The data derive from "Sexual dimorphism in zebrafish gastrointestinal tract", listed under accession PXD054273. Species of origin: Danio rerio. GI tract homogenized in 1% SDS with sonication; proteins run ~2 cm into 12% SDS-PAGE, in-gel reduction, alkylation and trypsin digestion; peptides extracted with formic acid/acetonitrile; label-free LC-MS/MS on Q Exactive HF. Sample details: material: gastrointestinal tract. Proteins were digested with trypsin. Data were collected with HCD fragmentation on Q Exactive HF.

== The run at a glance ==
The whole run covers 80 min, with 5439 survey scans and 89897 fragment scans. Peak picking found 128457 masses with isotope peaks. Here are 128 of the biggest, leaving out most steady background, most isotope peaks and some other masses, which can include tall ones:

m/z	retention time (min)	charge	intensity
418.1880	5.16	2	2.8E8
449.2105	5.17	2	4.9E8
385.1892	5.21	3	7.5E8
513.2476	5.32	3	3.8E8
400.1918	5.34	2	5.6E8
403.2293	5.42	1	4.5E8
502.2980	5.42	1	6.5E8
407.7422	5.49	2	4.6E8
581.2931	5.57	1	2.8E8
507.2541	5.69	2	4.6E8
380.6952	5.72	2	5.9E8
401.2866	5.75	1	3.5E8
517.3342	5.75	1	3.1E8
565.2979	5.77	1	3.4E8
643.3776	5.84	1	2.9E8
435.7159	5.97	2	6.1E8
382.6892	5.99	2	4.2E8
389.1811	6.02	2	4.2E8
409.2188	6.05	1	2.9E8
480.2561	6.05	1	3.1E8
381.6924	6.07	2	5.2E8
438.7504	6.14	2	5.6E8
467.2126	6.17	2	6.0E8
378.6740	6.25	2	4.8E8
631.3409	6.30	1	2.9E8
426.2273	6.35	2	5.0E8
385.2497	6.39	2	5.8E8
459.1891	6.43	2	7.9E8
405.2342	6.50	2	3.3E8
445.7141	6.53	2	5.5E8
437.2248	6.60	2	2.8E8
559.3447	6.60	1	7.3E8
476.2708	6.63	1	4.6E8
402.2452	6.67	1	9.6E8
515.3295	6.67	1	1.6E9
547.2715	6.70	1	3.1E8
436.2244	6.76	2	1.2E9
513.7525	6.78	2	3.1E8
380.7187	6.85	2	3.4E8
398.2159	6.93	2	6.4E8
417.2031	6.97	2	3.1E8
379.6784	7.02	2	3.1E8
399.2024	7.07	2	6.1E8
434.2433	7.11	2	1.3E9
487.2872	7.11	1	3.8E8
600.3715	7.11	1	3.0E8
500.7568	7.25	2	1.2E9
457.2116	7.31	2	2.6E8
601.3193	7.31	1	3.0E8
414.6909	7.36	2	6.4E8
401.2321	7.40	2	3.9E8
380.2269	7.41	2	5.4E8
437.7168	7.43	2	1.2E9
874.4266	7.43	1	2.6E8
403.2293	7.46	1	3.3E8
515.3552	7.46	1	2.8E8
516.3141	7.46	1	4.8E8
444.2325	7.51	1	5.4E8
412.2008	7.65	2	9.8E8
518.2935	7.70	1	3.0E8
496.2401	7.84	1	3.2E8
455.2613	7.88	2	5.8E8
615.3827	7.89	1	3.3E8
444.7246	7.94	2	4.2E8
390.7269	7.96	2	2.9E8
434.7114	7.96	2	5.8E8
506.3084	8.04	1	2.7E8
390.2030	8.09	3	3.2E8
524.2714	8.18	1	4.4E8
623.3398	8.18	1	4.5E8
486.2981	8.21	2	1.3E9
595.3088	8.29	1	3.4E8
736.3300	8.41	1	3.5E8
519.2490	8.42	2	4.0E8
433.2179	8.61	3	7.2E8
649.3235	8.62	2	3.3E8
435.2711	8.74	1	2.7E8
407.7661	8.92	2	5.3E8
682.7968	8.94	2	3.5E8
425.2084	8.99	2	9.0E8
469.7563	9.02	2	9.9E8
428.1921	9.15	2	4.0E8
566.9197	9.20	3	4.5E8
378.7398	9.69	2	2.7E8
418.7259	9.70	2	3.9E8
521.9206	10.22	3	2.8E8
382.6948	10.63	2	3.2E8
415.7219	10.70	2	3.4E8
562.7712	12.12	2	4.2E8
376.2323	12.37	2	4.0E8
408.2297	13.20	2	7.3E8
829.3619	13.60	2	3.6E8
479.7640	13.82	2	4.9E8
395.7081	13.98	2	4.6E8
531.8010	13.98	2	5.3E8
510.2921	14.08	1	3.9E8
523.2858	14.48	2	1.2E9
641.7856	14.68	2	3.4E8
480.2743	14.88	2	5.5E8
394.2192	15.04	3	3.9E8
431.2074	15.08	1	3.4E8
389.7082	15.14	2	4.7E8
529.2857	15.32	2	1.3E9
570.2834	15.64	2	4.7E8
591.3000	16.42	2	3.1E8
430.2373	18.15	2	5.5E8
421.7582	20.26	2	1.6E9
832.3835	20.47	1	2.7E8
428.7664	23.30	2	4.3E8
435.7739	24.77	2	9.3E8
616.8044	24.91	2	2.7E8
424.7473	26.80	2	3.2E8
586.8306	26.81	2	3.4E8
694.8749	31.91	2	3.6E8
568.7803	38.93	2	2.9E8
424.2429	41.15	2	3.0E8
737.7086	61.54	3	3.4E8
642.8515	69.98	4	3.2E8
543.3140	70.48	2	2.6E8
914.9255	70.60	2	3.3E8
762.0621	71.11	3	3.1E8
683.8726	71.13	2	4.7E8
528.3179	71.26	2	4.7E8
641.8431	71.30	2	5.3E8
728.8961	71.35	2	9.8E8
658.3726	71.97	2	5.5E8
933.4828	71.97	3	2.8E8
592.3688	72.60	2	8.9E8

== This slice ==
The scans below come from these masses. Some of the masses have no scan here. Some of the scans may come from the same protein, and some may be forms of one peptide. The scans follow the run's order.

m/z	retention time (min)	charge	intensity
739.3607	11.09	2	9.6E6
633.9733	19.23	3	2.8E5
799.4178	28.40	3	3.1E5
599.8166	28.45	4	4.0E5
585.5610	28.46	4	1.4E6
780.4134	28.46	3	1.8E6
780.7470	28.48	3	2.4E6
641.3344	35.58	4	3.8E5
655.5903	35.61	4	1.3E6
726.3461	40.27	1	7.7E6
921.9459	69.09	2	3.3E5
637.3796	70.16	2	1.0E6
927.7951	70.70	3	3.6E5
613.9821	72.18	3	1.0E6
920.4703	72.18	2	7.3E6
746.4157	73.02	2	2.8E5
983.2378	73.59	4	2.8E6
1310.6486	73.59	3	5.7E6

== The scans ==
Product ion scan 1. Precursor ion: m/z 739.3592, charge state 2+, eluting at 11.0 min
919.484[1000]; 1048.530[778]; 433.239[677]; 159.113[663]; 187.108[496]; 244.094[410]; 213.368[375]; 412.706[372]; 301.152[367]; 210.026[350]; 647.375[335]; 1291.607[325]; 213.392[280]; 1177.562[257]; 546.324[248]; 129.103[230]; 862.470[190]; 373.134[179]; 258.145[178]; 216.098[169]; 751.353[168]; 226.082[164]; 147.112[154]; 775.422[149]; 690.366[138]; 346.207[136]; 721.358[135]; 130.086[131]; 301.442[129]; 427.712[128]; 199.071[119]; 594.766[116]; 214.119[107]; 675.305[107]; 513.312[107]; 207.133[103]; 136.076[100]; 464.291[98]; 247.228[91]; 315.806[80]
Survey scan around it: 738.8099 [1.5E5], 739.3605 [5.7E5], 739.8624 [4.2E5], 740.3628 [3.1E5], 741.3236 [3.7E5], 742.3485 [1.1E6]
Peak assignments:
  129.103 y1-H2O+
  130.086 y1-NH3+
  147.112 y1+
  159.113 a2+
  187.108 b2+
  214.119 internal VN
  216.098 internal SQ
  226.082 internal NE-H2O
  244.094 internal NE
  258.145 y2-NH3+
  301.152 b3+
  346.207 y3+
  373.134 internal NEE
  433.239 y4+
  546.324 y5+
  647.375 y6+
  775.422 y7+
  862.470 y8+
  919.484 y9+
  1048.530 y10+
  1177.562 y11+
  1291.607 y12+
Rank 1: SVNEEGSQTISAQK (secure, 99%)
From: Ela3l protein (ela3l, Q504D4)

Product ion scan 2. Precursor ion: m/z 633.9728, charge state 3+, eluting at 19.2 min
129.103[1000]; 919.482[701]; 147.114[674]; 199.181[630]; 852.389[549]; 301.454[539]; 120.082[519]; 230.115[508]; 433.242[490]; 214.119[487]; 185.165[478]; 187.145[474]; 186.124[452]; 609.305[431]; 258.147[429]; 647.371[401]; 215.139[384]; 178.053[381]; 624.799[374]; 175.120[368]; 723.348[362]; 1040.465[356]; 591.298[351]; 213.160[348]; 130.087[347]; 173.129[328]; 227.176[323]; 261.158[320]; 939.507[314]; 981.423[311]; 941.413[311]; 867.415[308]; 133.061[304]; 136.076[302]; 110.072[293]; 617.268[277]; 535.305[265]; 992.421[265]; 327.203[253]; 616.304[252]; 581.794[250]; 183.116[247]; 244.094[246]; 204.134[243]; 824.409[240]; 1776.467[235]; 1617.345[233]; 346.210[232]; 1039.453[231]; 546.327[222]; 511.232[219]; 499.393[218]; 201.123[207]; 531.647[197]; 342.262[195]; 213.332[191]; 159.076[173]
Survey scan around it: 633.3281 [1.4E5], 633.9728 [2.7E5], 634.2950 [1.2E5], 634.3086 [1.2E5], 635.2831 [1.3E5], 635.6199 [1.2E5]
Peak assignments:
  110.072 imm(H)
  129.103 y1-H2O+
  130.087 y1-NH3+
  147.114 y1+
  258.147 y2-NH3+
  346.210 y3+
  433.242 y4+
  546.327 y5+
  591.298 b5-H2O+
  609.305 b5+
  647.371 y6+
  723.348 b6+
  852.389 b7+
  919.482 y9+
  981.423 b8+
Rank 1: H(+57.02)DLSVNEEGSQTISAQK (uncertain, 40%); HD(+57.02)LSVNEEGSQTISAQK (outside chance, 20%); (+57.02)-HDLSVNEEGSQTISAQK (outside chance, 15%)
Localization is not certain.
From: Ela3l protein (ela3l, Q504D4), if the peptide is right

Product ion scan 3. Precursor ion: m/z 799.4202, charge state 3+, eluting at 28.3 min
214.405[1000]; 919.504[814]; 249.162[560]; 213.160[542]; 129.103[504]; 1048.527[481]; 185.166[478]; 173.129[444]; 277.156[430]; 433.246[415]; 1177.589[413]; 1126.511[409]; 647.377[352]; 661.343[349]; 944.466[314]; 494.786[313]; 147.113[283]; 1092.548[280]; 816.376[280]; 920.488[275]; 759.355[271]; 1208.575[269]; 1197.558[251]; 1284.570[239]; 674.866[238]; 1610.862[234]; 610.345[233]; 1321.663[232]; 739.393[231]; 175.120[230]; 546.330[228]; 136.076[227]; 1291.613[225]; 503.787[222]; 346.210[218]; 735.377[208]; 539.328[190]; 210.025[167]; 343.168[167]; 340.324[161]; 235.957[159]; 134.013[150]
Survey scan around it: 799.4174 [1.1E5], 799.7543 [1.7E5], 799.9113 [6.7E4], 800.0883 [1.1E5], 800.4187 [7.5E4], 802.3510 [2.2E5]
Peak assignments:
  129.103 y1-H2O+
  147.113 y1+
  185.166 a2+
  213.160 b2+
  346.210 y3+
  433.246 y4+
  494.786 b9-H2O++
  503.787 b9++
  546.330 y5+
  610.345 b11++
  647.377 y6+
  674.866 b12++
  739.393 b13++
  1048.527 y10+
  1092.548 y20++
  1177.589 y11+
  1291.613 y12+
Rank 1: VLVGKH(+57.02)DLSVNEEGSQTISAQK (outside chance, 35%); VLVGKHD(+57.02)LSVNEEGSQTISAQK (outside chance, 20%); VLVGK(+57.02)HDLSVNEEGSQTISAQK (outside chance, 20%)
Localization is not certain.
From: Ela3l protein (ela3l, Q504D4), if the peptide is right

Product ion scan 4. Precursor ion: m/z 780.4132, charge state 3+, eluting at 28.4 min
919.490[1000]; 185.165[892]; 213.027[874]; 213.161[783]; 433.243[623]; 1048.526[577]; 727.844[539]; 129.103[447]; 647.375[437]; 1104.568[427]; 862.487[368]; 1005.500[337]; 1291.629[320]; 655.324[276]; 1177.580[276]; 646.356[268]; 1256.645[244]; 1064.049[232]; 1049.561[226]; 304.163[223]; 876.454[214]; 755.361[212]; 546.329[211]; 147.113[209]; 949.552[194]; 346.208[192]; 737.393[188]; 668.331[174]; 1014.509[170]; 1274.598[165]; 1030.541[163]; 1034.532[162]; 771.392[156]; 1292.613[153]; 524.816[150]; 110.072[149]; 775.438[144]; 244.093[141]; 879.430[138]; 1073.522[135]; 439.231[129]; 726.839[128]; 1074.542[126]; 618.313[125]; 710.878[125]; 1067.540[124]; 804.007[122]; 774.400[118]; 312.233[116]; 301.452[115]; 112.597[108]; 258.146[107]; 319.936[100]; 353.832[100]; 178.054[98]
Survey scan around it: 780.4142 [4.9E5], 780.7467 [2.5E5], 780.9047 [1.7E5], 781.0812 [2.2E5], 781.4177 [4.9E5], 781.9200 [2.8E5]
Compared with scan 1, this peptide measures about 861.51 Da heavier. The peaks in common include scan 1's y4+, y5+, y6+, y7+, y9+, y10+, y11+ and y12+.
Peak assignments:
  110.072 imm(H)
  129.103 y1-H2O+
  147.113 y1+
  185.165 a2+
  213.161 b2+
  244.093 internal NE
  258.146 y2-NH3+
  312.233 b3+
  346.208 y3+
  433.243 y4+
  524.816 b10++
  546.329 y5+
  646.356 b12++
  647.375 y6+
  710.878 b13++
  774.400 precursor-H2O+++
  775.438 y7+
  919.490 y9+
  949.552 b9+
  1005.500 y19-H2O++
  1014.509 y19++
  1048.526 y10+
  1064.049 y20++
  1177.580 y11+
  1274.598 y12-NH3+
  1291.629 y12+
Rank 1: VLVGKHDLSVNEEGSQTISAQK (secure, 99%)
From: Ela3l protein (ela3l, Q504D4)

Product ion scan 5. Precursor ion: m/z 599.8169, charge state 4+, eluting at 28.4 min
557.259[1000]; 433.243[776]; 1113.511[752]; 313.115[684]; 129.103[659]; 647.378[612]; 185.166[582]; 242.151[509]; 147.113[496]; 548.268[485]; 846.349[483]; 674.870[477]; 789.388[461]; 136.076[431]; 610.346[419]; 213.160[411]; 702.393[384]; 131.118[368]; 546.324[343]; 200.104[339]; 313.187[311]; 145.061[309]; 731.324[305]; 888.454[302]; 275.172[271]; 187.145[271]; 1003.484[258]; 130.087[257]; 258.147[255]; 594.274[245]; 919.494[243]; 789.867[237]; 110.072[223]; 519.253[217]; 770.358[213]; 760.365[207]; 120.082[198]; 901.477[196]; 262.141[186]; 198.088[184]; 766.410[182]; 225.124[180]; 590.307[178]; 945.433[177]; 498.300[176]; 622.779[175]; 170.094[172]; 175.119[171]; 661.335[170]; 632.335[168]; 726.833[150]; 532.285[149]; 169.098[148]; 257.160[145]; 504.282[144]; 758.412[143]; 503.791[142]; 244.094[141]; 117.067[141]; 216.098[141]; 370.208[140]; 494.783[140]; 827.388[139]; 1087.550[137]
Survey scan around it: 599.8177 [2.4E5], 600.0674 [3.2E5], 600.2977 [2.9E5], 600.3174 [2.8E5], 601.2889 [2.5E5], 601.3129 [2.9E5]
Peak assignments:
  110.072 imm(H)
  129.103 y1-H2O+
  130.087 y1-NH3+
  147.113 y1+
  185.166 a2+
  213.160 b2+
  257.160 y2-H2O+
  258.147 y2-NH3+
  275.172 y2+
  433.243 y4+
  494.783 b9-H2O++
  503.791 b9++
  546.324 y5+
  610.346 b11++
  647.378 y6+
  674.870 b12++
  758.412 y7-NH3+
  766.410 y21+++
  901.477 y9-H2O+
  919.494 y9+
Rank 1: VLVGKH(+57.02)DLSVNEEGSQTISAQK (outside chance, 35%); VLVGKHD(+57.02)LSVNEEGSQTISAQK (outside chance, 15%); VLVGK(+57.02)HDLSVNEEGSQTISAQK (outside chance, 15%)
Localization is not certain.
From: Ela3l protein (ela3l, Q504D4), if the peptide is right

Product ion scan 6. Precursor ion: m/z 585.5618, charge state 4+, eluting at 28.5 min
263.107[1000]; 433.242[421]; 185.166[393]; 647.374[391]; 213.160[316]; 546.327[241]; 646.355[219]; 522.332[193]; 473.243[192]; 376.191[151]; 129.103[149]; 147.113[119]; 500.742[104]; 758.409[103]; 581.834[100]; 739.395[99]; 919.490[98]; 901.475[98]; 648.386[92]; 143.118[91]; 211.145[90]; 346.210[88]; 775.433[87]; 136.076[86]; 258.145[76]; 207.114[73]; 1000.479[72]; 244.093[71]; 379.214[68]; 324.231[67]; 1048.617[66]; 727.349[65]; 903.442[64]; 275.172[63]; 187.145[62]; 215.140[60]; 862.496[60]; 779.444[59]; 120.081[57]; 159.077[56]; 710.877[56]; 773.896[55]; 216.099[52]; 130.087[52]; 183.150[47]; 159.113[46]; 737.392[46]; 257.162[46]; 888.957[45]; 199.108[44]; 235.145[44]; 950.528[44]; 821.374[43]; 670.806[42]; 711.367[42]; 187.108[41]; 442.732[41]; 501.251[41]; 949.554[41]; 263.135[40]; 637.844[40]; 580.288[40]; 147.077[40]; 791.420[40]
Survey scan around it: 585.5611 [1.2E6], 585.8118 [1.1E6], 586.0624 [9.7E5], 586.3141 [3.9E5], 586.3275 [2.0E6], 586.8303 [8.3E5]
The same neutral mass as scan 4, at another charge and at about the same time. The peaks in common include that scan's b13++, y1+, y3+, y4+, y5+, y6+, y7+ and y9+.
Peak assignments:
  129.103 y1-H2O+
  130.087 y1-NH3+
  147.113 y1+
  159.077 internal SA
  159.113 internal SV-CO
  185.166 a2+
  187.108 internal SV
  187.145 internal TI-CO
  213.160 b2+
  215.140 internal TI
  216.099 internal SQ
  244.093 internal NE
  257.162 y2-H2O+
  258.145 y2-NH3+
  275.172 y2+
  346.210 y3+
  379.214 y7-H2O++
  433.242 y4+
  546.327 y5+
  580.288 y11-H2O++
  581.834 b11++
  637.844 b12-NH3++
  646.355 b12++
  647.374 y6+
  710.877 b13++
  739.395 b14++
  758.409 y7-NH3+
  773.896 b15-H2O++
  775.433 y7+
  901.475 y9-H2O+
  919.490 y9+
  949.554 b9+
  1048.617 b10+
Rank 1: VLVGKHDLSVNEEGSQTISAQK (secure, 99%)
From: Ela3l protein (ela3l, Q504D4)

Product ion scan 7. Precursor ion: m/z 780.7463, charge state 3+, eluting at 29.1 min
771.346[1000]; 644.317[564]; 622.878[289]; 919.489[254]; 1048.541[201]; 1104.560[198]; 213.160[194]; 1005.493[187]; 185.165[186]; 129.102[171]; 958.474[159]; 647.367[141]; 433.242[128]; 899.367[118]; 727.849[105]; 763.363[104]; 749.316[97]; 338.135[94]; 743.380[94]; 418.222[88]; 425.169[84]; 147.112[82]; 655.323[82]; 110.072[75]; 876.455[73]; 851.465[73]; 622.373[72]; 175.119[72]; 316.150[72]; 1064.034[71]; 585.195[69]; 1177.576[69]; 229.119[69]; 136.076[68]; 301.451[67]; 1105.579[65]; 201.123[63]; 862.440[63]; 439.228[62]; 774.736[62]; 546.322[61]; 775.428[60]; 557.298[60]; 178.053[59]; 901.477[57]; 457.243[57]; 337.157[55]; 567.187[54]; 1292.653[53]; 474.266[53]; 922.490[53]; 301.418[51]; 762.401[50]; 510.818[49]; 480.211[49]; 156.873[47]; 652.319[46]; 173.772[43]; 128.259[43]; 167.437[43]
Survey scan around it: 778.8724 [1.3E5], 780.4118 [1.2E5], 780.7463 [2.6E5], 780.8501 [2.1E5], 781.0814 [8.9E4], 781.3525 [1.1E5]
Peak assignments:
  110.072 imm(H)
  129.102 y1-H2O+
  147.112 y1+
  185.165 a2+
  213.160 b2+
  316.150 internal DLS
  433.242 y4+
  546.322 y5+
  647.367 y6+
  774.736 precursor-NH3+++
  775.428 y7+
  901.477 y9-H2O+
  919.489 y9+
  1005.493 y19-H2O++
  1048.541 y10+
  1064.034 y20++
  1177.576 y11+
Rank 1: VLVGKHDLSVNEEGSQTISAQK at M+1 (probable, 90%)
From: Ela3l protein (ela3l, Q504D4)

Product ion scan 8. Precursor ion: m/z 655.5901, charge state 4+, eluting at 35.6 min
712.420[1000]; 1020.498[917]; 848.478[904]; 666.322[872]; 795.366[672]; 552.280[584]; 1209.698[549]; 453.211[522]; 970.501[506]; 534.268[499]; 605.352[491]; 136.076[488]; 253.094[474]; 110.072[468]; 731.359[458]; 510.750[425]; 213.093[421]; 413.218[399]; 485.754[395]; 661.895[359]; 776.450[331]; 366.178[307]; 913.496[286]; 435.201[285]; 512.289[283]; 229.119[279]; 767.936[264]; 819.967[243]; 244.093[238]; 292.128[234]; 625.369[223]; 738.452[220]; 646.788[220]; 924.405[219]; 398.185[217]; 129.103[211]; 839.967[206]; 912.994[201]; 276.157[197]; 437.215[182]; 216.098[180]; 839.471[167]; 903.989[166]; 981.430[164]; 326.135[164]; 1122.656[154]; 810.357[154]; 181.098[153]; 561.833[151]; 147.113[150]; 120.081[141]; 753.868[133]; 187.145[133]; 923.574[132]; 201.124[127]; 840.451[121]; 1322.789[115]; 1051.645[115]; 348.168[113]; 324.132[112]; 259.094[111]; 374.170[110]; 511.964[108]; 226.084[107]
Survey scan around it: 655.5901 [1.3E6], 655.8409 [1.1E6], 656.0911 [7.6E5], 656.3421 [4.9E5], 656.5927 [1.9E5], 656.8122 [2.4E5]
Peak assignments:
  110.072 imm(H)
  129.103 y1-H2O+
  147.113 y1+
  201.124 internal LS
  216.098 internal SQ
  226.084 internal NE-H2O
  229.119 internal DL
  244.093 internal NE
  253.094 b2+
  259.094 internal EE
  276.157 y2+
  348.168 b3-H2O+
  366.178 b3+
  374.170 internal GSQT
  398.185 b7++
  413.218 y3+
  435.201 b4-H2O+
  453.211 b4+
  512.289 y4+
  534.268 b5-H2O+
  552.280 b5+
  561.833 y9++
  605.352 y10++
  625.369 y5+
  661.895 y11++
  666.322 b6+
  712.420 y12++
  738.452 y6+
  767.936 y13-NH3++
  776.450 y13++
  795.366 b7+
  819.967 y14++
  839.471 y15-H2O++
  839.967 y15-NH3++
  848.478 y15++
  903.989 y16-H2O++
  912.994 y16++
  913.496 y16++ M+1
  923.574 y7+
  924.405 b8+
  981.430 b9+
  1122.656 y9+
  1209.698 y10+
  1322.789 y11+
Rank 1: HDLSVNEEGSQTISAQK(+57.02)IIVHEK (probable, 90%)
From: Ela3l protein (ela3l, Q504D4)

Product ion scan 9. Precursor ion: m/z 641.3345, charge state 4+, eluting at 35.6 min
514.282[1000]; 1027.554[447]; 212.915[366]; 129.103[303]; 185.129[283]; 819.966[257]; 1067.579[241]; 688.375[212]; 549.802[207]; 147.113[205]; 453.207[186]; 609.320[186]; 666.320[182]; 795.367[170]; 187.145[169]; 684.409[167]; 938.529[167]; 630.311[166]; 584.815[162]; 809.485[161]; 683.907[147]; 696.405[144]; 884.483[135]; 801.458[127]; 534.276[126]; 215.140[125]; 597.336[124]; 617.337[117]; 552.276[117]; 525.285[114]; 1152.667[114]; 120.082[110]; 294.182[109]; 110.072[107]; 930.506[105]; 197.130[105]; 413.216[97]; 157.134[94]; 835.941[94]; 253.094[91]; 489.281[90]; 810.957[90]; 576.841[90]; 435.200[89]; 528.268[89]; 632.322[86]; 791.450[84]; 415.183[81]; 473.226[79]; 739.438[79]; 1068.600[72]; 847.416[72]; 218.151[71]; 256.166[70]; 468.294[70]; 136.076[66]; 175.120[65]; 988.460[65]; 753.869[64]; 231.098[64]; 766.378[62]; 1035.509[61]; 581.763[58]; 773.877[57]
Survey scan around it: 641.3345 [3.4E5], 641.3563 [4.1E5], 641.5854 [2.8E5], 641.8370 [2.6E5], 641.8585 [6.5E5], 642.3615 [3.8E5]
Compared with scan 8, this peptide measures about 57.02 Da lighter. Shared peaks include that scan's b2+, b4+, b5+, b6+, b7+, y1+ and y3+. Shifted by that mass, divided by the ion's charge: that scan's y10+ to 1152.667, y10++ to 576.841, y12++ to 683.907, y14++ to 791.450, y15++ to 819.966.
Peak assignments:
  110.072 imm(H)
  129.103 y1-H2O+
  147.113 y1+
  253.094 b2+
  413.216 y3+
  435.200 b4-H2O+
  453.207 b4+
  534.276 b5-H2O+
  552.276 b5+
  576.841 y10++
  666.320 b6+
  683.907 y12++
  684.409 y12++ M+1
  791.450 y14++
  795.367 b7+
  810.957 y15-H2O++
  819.966 y15++
  884.483 y16++
  1152.667 y10+
Rank 1: HDLSVNEEGSQTISAQKIIVHEK (secure, 99%)
From: Ela3l protein (ela3l, Q504D4)
Likely also present: LTEELVEHIAK, 2+, precursor 641.36. Ions: b2+ 215.140, y2+ 218.151, y4+ 468.294, b4+ 473.226, y5+ 597.336, y6+ 696.405, y7+ 809.485, y8+ 938.529, y9+ 1067.579

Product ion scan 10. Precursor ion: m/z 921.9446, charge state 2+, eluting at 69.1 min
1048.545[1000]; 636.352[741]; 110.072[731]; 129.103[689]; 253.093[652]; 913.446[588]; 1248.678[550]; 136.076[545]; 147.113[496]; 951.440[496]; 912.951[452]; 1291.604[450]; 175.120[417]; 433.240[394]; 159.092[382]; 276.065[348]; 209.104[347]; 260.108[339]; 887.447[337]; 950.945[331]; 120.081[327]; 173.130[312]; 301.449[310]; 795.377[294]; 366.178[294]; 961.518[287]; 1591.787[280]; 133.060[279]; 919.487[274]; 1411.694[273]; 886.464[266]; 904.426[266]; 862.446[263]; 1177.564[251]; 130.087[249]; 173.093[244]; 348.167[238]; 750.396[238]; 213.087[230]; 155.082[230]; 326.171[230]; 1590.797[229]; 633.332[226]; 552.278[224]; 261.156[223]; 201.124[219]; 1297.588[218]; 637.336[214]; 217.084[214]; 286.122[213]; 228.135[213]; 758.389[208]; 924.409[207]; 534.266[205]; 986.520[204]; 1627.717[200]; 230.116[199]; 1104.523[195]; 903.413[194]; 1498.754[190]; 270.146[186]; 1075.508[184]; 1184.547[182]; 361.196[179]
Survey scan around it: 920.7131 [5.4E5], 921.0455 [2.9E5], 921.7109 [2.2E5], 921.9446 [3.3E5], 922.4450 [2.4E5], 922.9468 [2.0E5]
Compared with scan 1, this peptide measures about 365.17 Da heavier. The peaks in common include scan 1's y1+, y4+, y9+, y10+, y11+ and y12+. Shifted by that mass: scan 1's b2+ to 552.278 (b5+ here).
Peak assignments:
  110.072 imm(H)
  129.103 y1-H2O+
  130.087 y1-NH3+
  147.113 y1+
  253.093 b2+
  348.167 b3-H2O+
  366.178 b3+
  433.240 y4+
  534.266 b5-H2O+
  552.278 b5+
  912.951 precursor-H2O++
  913.446 precursor-NH3++
  919.487 y9+
  924.409 b8+
  1048.545 y10+
  1177.564 y11+
  1291.604 y12+
  1297.588 b12+
  1590.797 y15+
Rank 1: HDLSVNEEGSQTISAQK (secure, 99%)
From: Ela3l protein (ela3l, Q504D4)

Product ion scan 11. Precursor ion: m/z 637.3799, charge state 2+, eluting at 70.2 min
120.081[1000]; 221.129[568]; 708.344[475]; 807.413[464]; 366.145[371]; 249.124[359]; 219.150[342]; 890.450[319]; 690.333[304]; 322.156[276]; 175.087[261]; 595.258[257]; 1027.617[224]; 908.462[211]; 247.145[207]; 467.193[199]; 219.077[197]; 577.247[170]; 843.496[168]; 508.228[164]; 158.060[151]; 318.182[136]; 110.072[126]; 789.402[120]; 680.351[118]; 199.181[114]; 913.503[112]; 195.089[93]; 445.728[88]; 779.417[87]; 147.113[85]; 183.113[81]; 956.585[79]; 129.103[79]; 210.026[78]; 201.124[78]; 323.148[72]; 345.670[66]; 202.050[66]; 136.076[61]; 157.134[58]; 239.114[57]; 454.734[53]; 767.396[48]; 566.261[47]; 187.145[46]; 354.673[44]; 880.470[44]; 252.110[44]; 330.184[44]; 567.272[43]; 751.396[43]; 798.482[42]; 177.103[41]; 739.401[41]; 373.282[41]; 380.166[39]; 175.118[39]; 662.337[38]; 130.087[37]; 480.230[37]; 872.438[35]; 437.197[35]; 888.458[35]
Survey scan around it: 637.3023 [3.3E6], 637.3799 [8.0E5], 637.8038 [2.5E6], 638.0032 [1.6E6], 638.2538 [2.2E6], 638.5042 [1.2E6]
Peak assignments:
  120.081 imm(F)
  129.103 y1-H2O+
  130.087 y1-NH3+
  147.113 y1+
  219.150 a2+
  247.145 b2+
  318.182 b3+
  373.282 y3+
  843.496 y8+
  956.585 y9+
  1027.617 y10+
Rank 1: FVALGNDIALIK (favoured, 75%)
From: Ela3l protein (ela3l, Q504D4), if the peptide is right

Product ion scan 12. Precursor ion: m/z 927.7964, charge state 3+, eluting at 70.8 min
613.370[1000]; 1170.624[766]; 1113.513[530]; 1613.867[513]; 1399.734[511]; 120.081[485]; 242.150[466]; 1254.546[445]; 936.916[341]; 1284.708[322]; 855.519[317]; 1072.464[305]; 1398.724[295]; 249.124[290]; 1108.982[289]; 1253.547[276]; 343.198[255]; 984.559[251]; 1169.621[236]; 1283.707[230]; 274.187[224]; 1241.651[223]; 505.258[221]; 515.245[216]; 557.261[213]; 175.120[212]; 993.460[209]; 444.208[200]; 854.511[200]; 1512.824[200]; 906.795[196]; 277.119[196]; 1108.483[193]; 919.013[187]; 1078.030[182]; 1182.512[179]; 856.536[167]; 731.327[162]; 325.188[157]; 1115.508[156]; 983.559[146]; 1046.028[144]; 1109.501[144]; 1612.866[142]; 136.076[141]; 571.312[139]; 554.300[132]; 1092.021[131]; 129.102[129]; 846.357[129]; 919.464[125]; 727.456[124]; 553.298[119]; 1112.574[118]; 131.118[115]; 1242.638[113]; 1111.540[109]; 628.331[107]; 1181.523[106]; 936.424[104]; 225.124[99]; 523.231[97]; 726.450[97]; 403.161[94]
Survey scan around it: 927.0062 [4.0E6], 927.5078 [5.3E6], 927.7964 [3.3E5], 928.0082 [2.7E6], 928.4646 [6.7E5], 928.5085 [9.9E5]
Peak assignments:
  175.120 y1+
  523.231 y4+
  557.261 y10++
  731.327 y6+
  846.357 y7+
  1113.513 y10+
Rank 1: LSTGGALPDRLQQALM(+15.99)PAVDHATC(+57.02)SR (uncertain, 60%)
From: a variant or close relative of Ela3l protein (ela3l, Q504D4), if the peptide is right

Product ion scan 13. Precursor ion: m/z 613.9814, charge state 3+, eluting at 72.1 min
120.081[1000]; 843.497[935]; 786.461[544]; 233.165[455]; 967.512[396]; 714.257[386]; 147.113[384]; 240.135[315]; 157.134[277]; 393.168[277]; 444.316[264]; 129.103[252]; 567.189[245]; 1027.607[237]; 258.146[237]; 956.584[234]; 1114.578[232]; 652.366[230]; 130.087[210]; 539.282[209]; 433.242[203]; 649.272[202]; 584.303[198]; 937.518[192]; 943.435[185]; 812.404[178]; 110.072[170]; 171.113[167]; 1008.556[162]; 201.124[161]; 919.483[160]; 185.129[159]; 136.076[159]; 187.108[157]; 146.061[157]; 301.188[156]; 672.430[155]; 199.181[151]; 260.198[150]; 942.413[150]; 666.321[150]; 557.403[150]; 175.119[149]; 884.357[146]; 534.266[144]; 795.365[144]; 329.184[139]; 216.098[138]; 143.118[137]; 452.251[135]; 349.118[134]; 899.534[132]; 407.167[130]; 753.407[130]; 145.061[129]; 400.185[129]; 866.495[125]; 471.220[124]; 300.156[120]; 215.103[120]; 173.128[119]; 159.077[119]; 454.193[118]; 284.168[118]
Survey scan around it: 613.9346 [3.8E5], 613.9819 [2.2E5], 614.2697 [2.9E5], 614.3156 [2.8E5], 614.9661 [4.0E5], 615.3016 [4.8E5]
Peak assignments:
  120.081 imm(F)
  129.103 y1-H2O+
  130.087 y1-NH3+
  147.113 y1+
  260.198 y2+
  300.156 internal DIA
  349.118 internal NSM(+15.99)
  400.185 internal LGND
  444.316 y4+
  557.403 y5+
  567.189 b4+
  672.430 y6+
  714.257 b5+
  786.461 y7+
  843.497 y8+
  884.357 b7+
  956.584 y9+
  1027.607 y10+
Rank 1: W(+31.99)NSM(+15.99)FVALGNDIALIK (probable, 85%)
From: Ela3l protein (ela3l, Q504D4)

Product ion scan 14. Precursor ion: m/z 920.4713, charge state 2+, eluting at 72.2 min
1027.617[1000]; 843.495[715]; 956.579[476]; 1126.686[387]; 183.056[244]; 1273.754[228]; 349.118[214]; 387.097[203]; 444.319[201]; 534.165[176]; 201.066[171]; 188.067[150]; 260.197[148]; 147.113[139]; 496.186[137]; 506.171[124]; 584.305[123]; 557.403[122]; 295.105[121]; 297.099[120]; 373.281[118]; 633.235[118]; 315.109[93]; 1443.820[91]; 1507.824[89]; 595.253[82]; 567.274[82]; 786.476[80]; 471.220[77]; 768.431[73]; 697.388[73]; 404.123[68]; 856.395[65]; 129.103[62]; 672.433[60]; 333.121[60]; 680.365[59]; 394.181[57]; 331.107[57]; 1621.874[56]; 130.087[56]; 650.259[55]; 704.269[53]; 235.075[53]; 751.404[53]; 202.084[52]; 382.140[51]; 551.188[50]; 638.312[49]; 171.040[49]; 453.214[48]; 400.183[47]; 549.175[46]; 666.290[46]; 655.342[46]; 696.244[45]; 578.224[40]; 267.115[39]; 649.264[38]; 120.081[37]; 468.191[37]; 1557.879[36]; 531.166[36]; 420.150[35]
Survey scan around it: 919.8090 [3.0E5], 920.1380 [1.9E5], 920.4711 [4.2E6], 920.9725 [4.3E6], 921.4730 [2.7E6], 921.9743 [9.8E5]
The same neutral mass as scan 13, at another charge and at about the same time. Shared peaks include that scan's y2+, y4+, y5+, y6+, y7+, y8+, y9+ and y10+.
Peak assignments:
  120.081 imm(F)
  129.103 y1-H2O+
  130.087 y1-NH3+
  147.113 y1+
  202.084 internal NS
  235.075 internal SM(+15.99)
  260.197 y2+
  315.109 b2-H2O+
  331.107 internal NSM(+15.99)-H2O
  333.121 b2+
  349.118 internal NSM(+15.99)
  373.281 y3+
  394.181 internal M(+15.99)FV
  400.183 internal LGND
  420.150 b3+
  444.319 y4+
  496.186 internal NSM(+15.99)F
  549.175 b4-H2O+
  557.403 y5+
  650.259 b5-CH4SO+
  672.433 y6+
  696.244 b5-H2O+
  786.476 y7+
  843.495 y8+
  956.579 y9+
  1027.617 y10+
  1126.686 y11+
  1273.754 y12+
  1443.820 y14-CH4SO+
  1507.824 y14+
  1621.874 y15+
Rank 1: W(+31.99)NSM(+15.99)FVALGNDIALIK (probable, 90%)
From: Ela3l protein (ela3l, Q504D4)

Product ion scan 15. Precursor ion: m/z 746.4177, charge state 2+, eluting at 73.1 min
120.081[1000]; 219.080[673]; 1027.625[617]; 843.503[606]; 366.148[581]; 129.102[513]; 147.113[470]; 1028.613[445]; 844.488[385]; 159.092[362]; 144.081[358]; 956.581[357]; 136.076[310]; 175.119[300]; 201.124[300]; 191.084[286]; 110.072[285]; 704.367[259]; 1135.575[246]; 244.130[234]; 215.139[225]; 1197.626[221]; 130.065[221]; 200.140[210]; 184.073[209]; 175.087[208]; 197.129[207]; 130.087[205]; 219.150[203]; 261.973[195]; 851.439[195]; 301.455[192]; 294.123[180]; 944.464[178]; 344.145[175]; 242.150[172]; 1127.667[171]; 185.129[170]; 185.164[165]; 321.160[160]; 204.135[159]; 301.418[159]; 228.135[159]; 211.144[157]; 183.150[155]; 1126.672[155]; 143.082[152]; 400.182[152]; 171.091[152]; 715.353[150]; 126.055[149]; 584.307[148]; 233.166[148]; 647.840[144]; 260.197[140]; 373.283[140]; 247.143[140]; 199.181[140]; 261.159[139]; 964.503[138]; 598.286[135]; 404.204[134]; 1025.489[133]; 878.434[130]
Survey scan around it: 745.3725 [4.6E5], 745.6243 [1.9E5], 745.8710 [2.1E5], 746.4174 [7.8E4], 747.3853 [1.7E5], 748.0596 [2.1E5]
Compared with scan 13, the neutral mass is about 348.10 Da lighter. The peaks in common include that scan's y1+, y2+, y8+, y9+ and y10+. Moved by the same mass: scan 13's b5+ to 366.148 (b3+ here).
Peak assignments:
  120.081 imm(F)
  129.102 y1-H2O+
  130.087 y1-NH3+
  147.113 y1+
  191.084 a2+
  219.080 b2+
  242.150 internal ALG
  260.197 y2+
  366.148 b3+
  373.283 y3+
  400.182 internal LGND
  843.503 y8+
  956.581 y9+
  1027.625 y10+
  1126.672 y11+
  1127.667 y11+ M+1
Rank 1: SMFVALGNDIALIK (secure, 99%)
From: Ela3l protein (ela3l, Q504D4)

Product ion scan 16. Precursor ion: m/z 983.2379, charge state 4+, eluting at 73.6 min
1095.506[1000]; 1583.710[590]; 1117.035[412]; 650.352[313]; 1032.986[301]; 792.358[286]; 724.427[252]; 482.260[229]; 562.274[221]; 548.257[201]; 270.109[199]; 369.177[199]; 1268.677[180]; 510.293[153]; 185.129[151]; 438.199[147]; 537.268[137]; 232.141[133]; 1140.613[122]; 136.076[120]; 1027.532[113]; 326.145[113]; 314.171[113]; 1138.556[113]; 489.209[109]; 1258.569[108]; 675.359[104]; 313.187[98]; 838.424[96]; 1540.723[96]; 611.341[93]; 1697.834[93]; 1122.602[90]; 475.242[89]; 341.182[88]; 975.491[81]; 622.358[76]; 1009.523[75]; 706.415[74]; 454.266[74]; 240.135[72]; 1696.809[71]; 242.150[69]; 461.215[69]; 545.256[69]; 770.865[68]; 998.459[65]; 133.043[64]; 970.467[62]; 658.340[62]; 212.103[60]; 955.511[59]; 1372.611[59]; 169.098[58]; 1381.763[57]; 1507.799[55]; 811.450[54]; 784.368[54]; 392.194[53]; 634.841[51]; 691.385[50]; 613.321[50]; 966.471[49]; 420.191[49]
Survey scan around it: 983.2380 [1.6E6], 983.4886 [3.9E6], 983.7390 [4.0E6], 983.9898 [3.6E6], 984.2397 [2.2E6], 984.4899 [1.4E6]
Peak assignments:
  133.043 imm(C(cam))
  136.076 imm(Y)
  169.098 internal PA
  185.129 b2+
  212.103 internal PN
  232.141 y2+
  242.150 internal IQ
  270.109 internal PGD
  314.171 b3+
  326.145 internal PNN
  369.177 internal PGDV
  438.199 internal PAPGD
  475.242 y4+
  482.260 internal PGDVL
  489.209 internal PNNY
  510.293 b5+
  537.268 internal PAPGDV
  548.257 y9++
  562.274 y5+
  611.341 b6+
  613.321 internal PVTLSD
  675.359 y6+
  706.415 b7-H2O+
  724.427 b7+
  792.358 y13++
  811.450 b8+
  838.424 y7+
  998.459 y8+
  1009.523 b10-H2O+
  1027.532 b10+
  1032.986 y18++
  1095.506 y9+
  1117.035 y20++
  1122.602 b11-H2O+
  1140.613 b11+
  1258.569 y10+
  1268.677 b12+
  1372.611 y11+
  1381.763 b13+
  1583.710 y13+
Rank 1: LAEPVTLSDTIQLGC(+57.02)VPAPGDVLPNNYPC(+57.02)YISGWGR (secure, 99%)
From: Ela3l protein (ela3l, Q504D4)

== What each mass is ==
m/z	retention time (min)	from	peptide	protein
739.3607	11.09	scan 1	SVNEEGSQTISAQK	ela3l
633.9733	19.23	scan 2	H(+57.02)DLSVNEEGSQTISAQK (only a guess)	ela3l, if the peptide is right
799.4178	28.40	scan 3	VLVGKH(+57.02)DLSVNEEGSQTISAQK (only a guess)	ela3l, if the peptide is right
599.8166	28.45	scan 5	VLVGKH(+57.02)DLSVNEEGSQTISAQK (only a guess)	ela3l, if the peptide is right
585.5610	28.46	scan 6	VLVGKHDLSVNEEGSQTISAQK	ela3l
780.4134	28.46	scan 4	VLVGKHDLSVNEEGSQTISAQK	ela3l
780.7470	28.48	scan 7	VLVGKHDLSVNEEGSQTISAQK at M+1	ela3l
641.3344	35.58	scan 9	HDLSVNEEGSQTISAQKIIVHEK	ela3l
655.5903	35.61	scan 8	HDLSVNEEGSQTISAQK(+57.02)IIVHEK	ela3l
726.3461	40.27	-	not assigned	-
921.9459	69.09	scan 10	HDLSVNEEGSQTISAQK	ela3l
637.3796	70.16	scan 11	FVALGNDIALIK (uncertain)	ela3l, if the peptide is right
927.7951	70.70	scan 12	LSTGGALPDRLQQALM(+15.99)PAVDHATC(+57.02)SR (uncertain)	a variant or close relative of ela3l, if the peptide is right
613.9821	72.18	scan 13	W(+31.99)NSM(+15.99)FVALGNDIALIK	ela3l
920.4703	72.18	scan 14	W(+31.99)NSM(+15.99)FVALGNDIALIK	ela3l
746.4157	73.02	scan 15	SMFVALGNDIALIK	ela3l
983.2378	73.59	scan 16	LAEPVTLSDTIQLGC(+57.02)VPAPGDVLPNNYPC(+57.02)YISGWGR	ela3l
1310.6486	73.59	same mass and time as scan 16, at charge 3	LAEPVTLSDTIQLGC(+57.02)VPAPGDVLPNNYPC(+57.02)YISGWGR	ela3l

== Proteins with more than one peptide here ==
- Scans 1, 4, 6, 7, 8, 9, 10, 13, 14, 15 and 16: 7 peptides of Ela3l protein (ela3l, Q504D4). These scans cover residues 15-94 of its 201 residues. Scans 2, 3, 5, 11 and 12 may belong here too.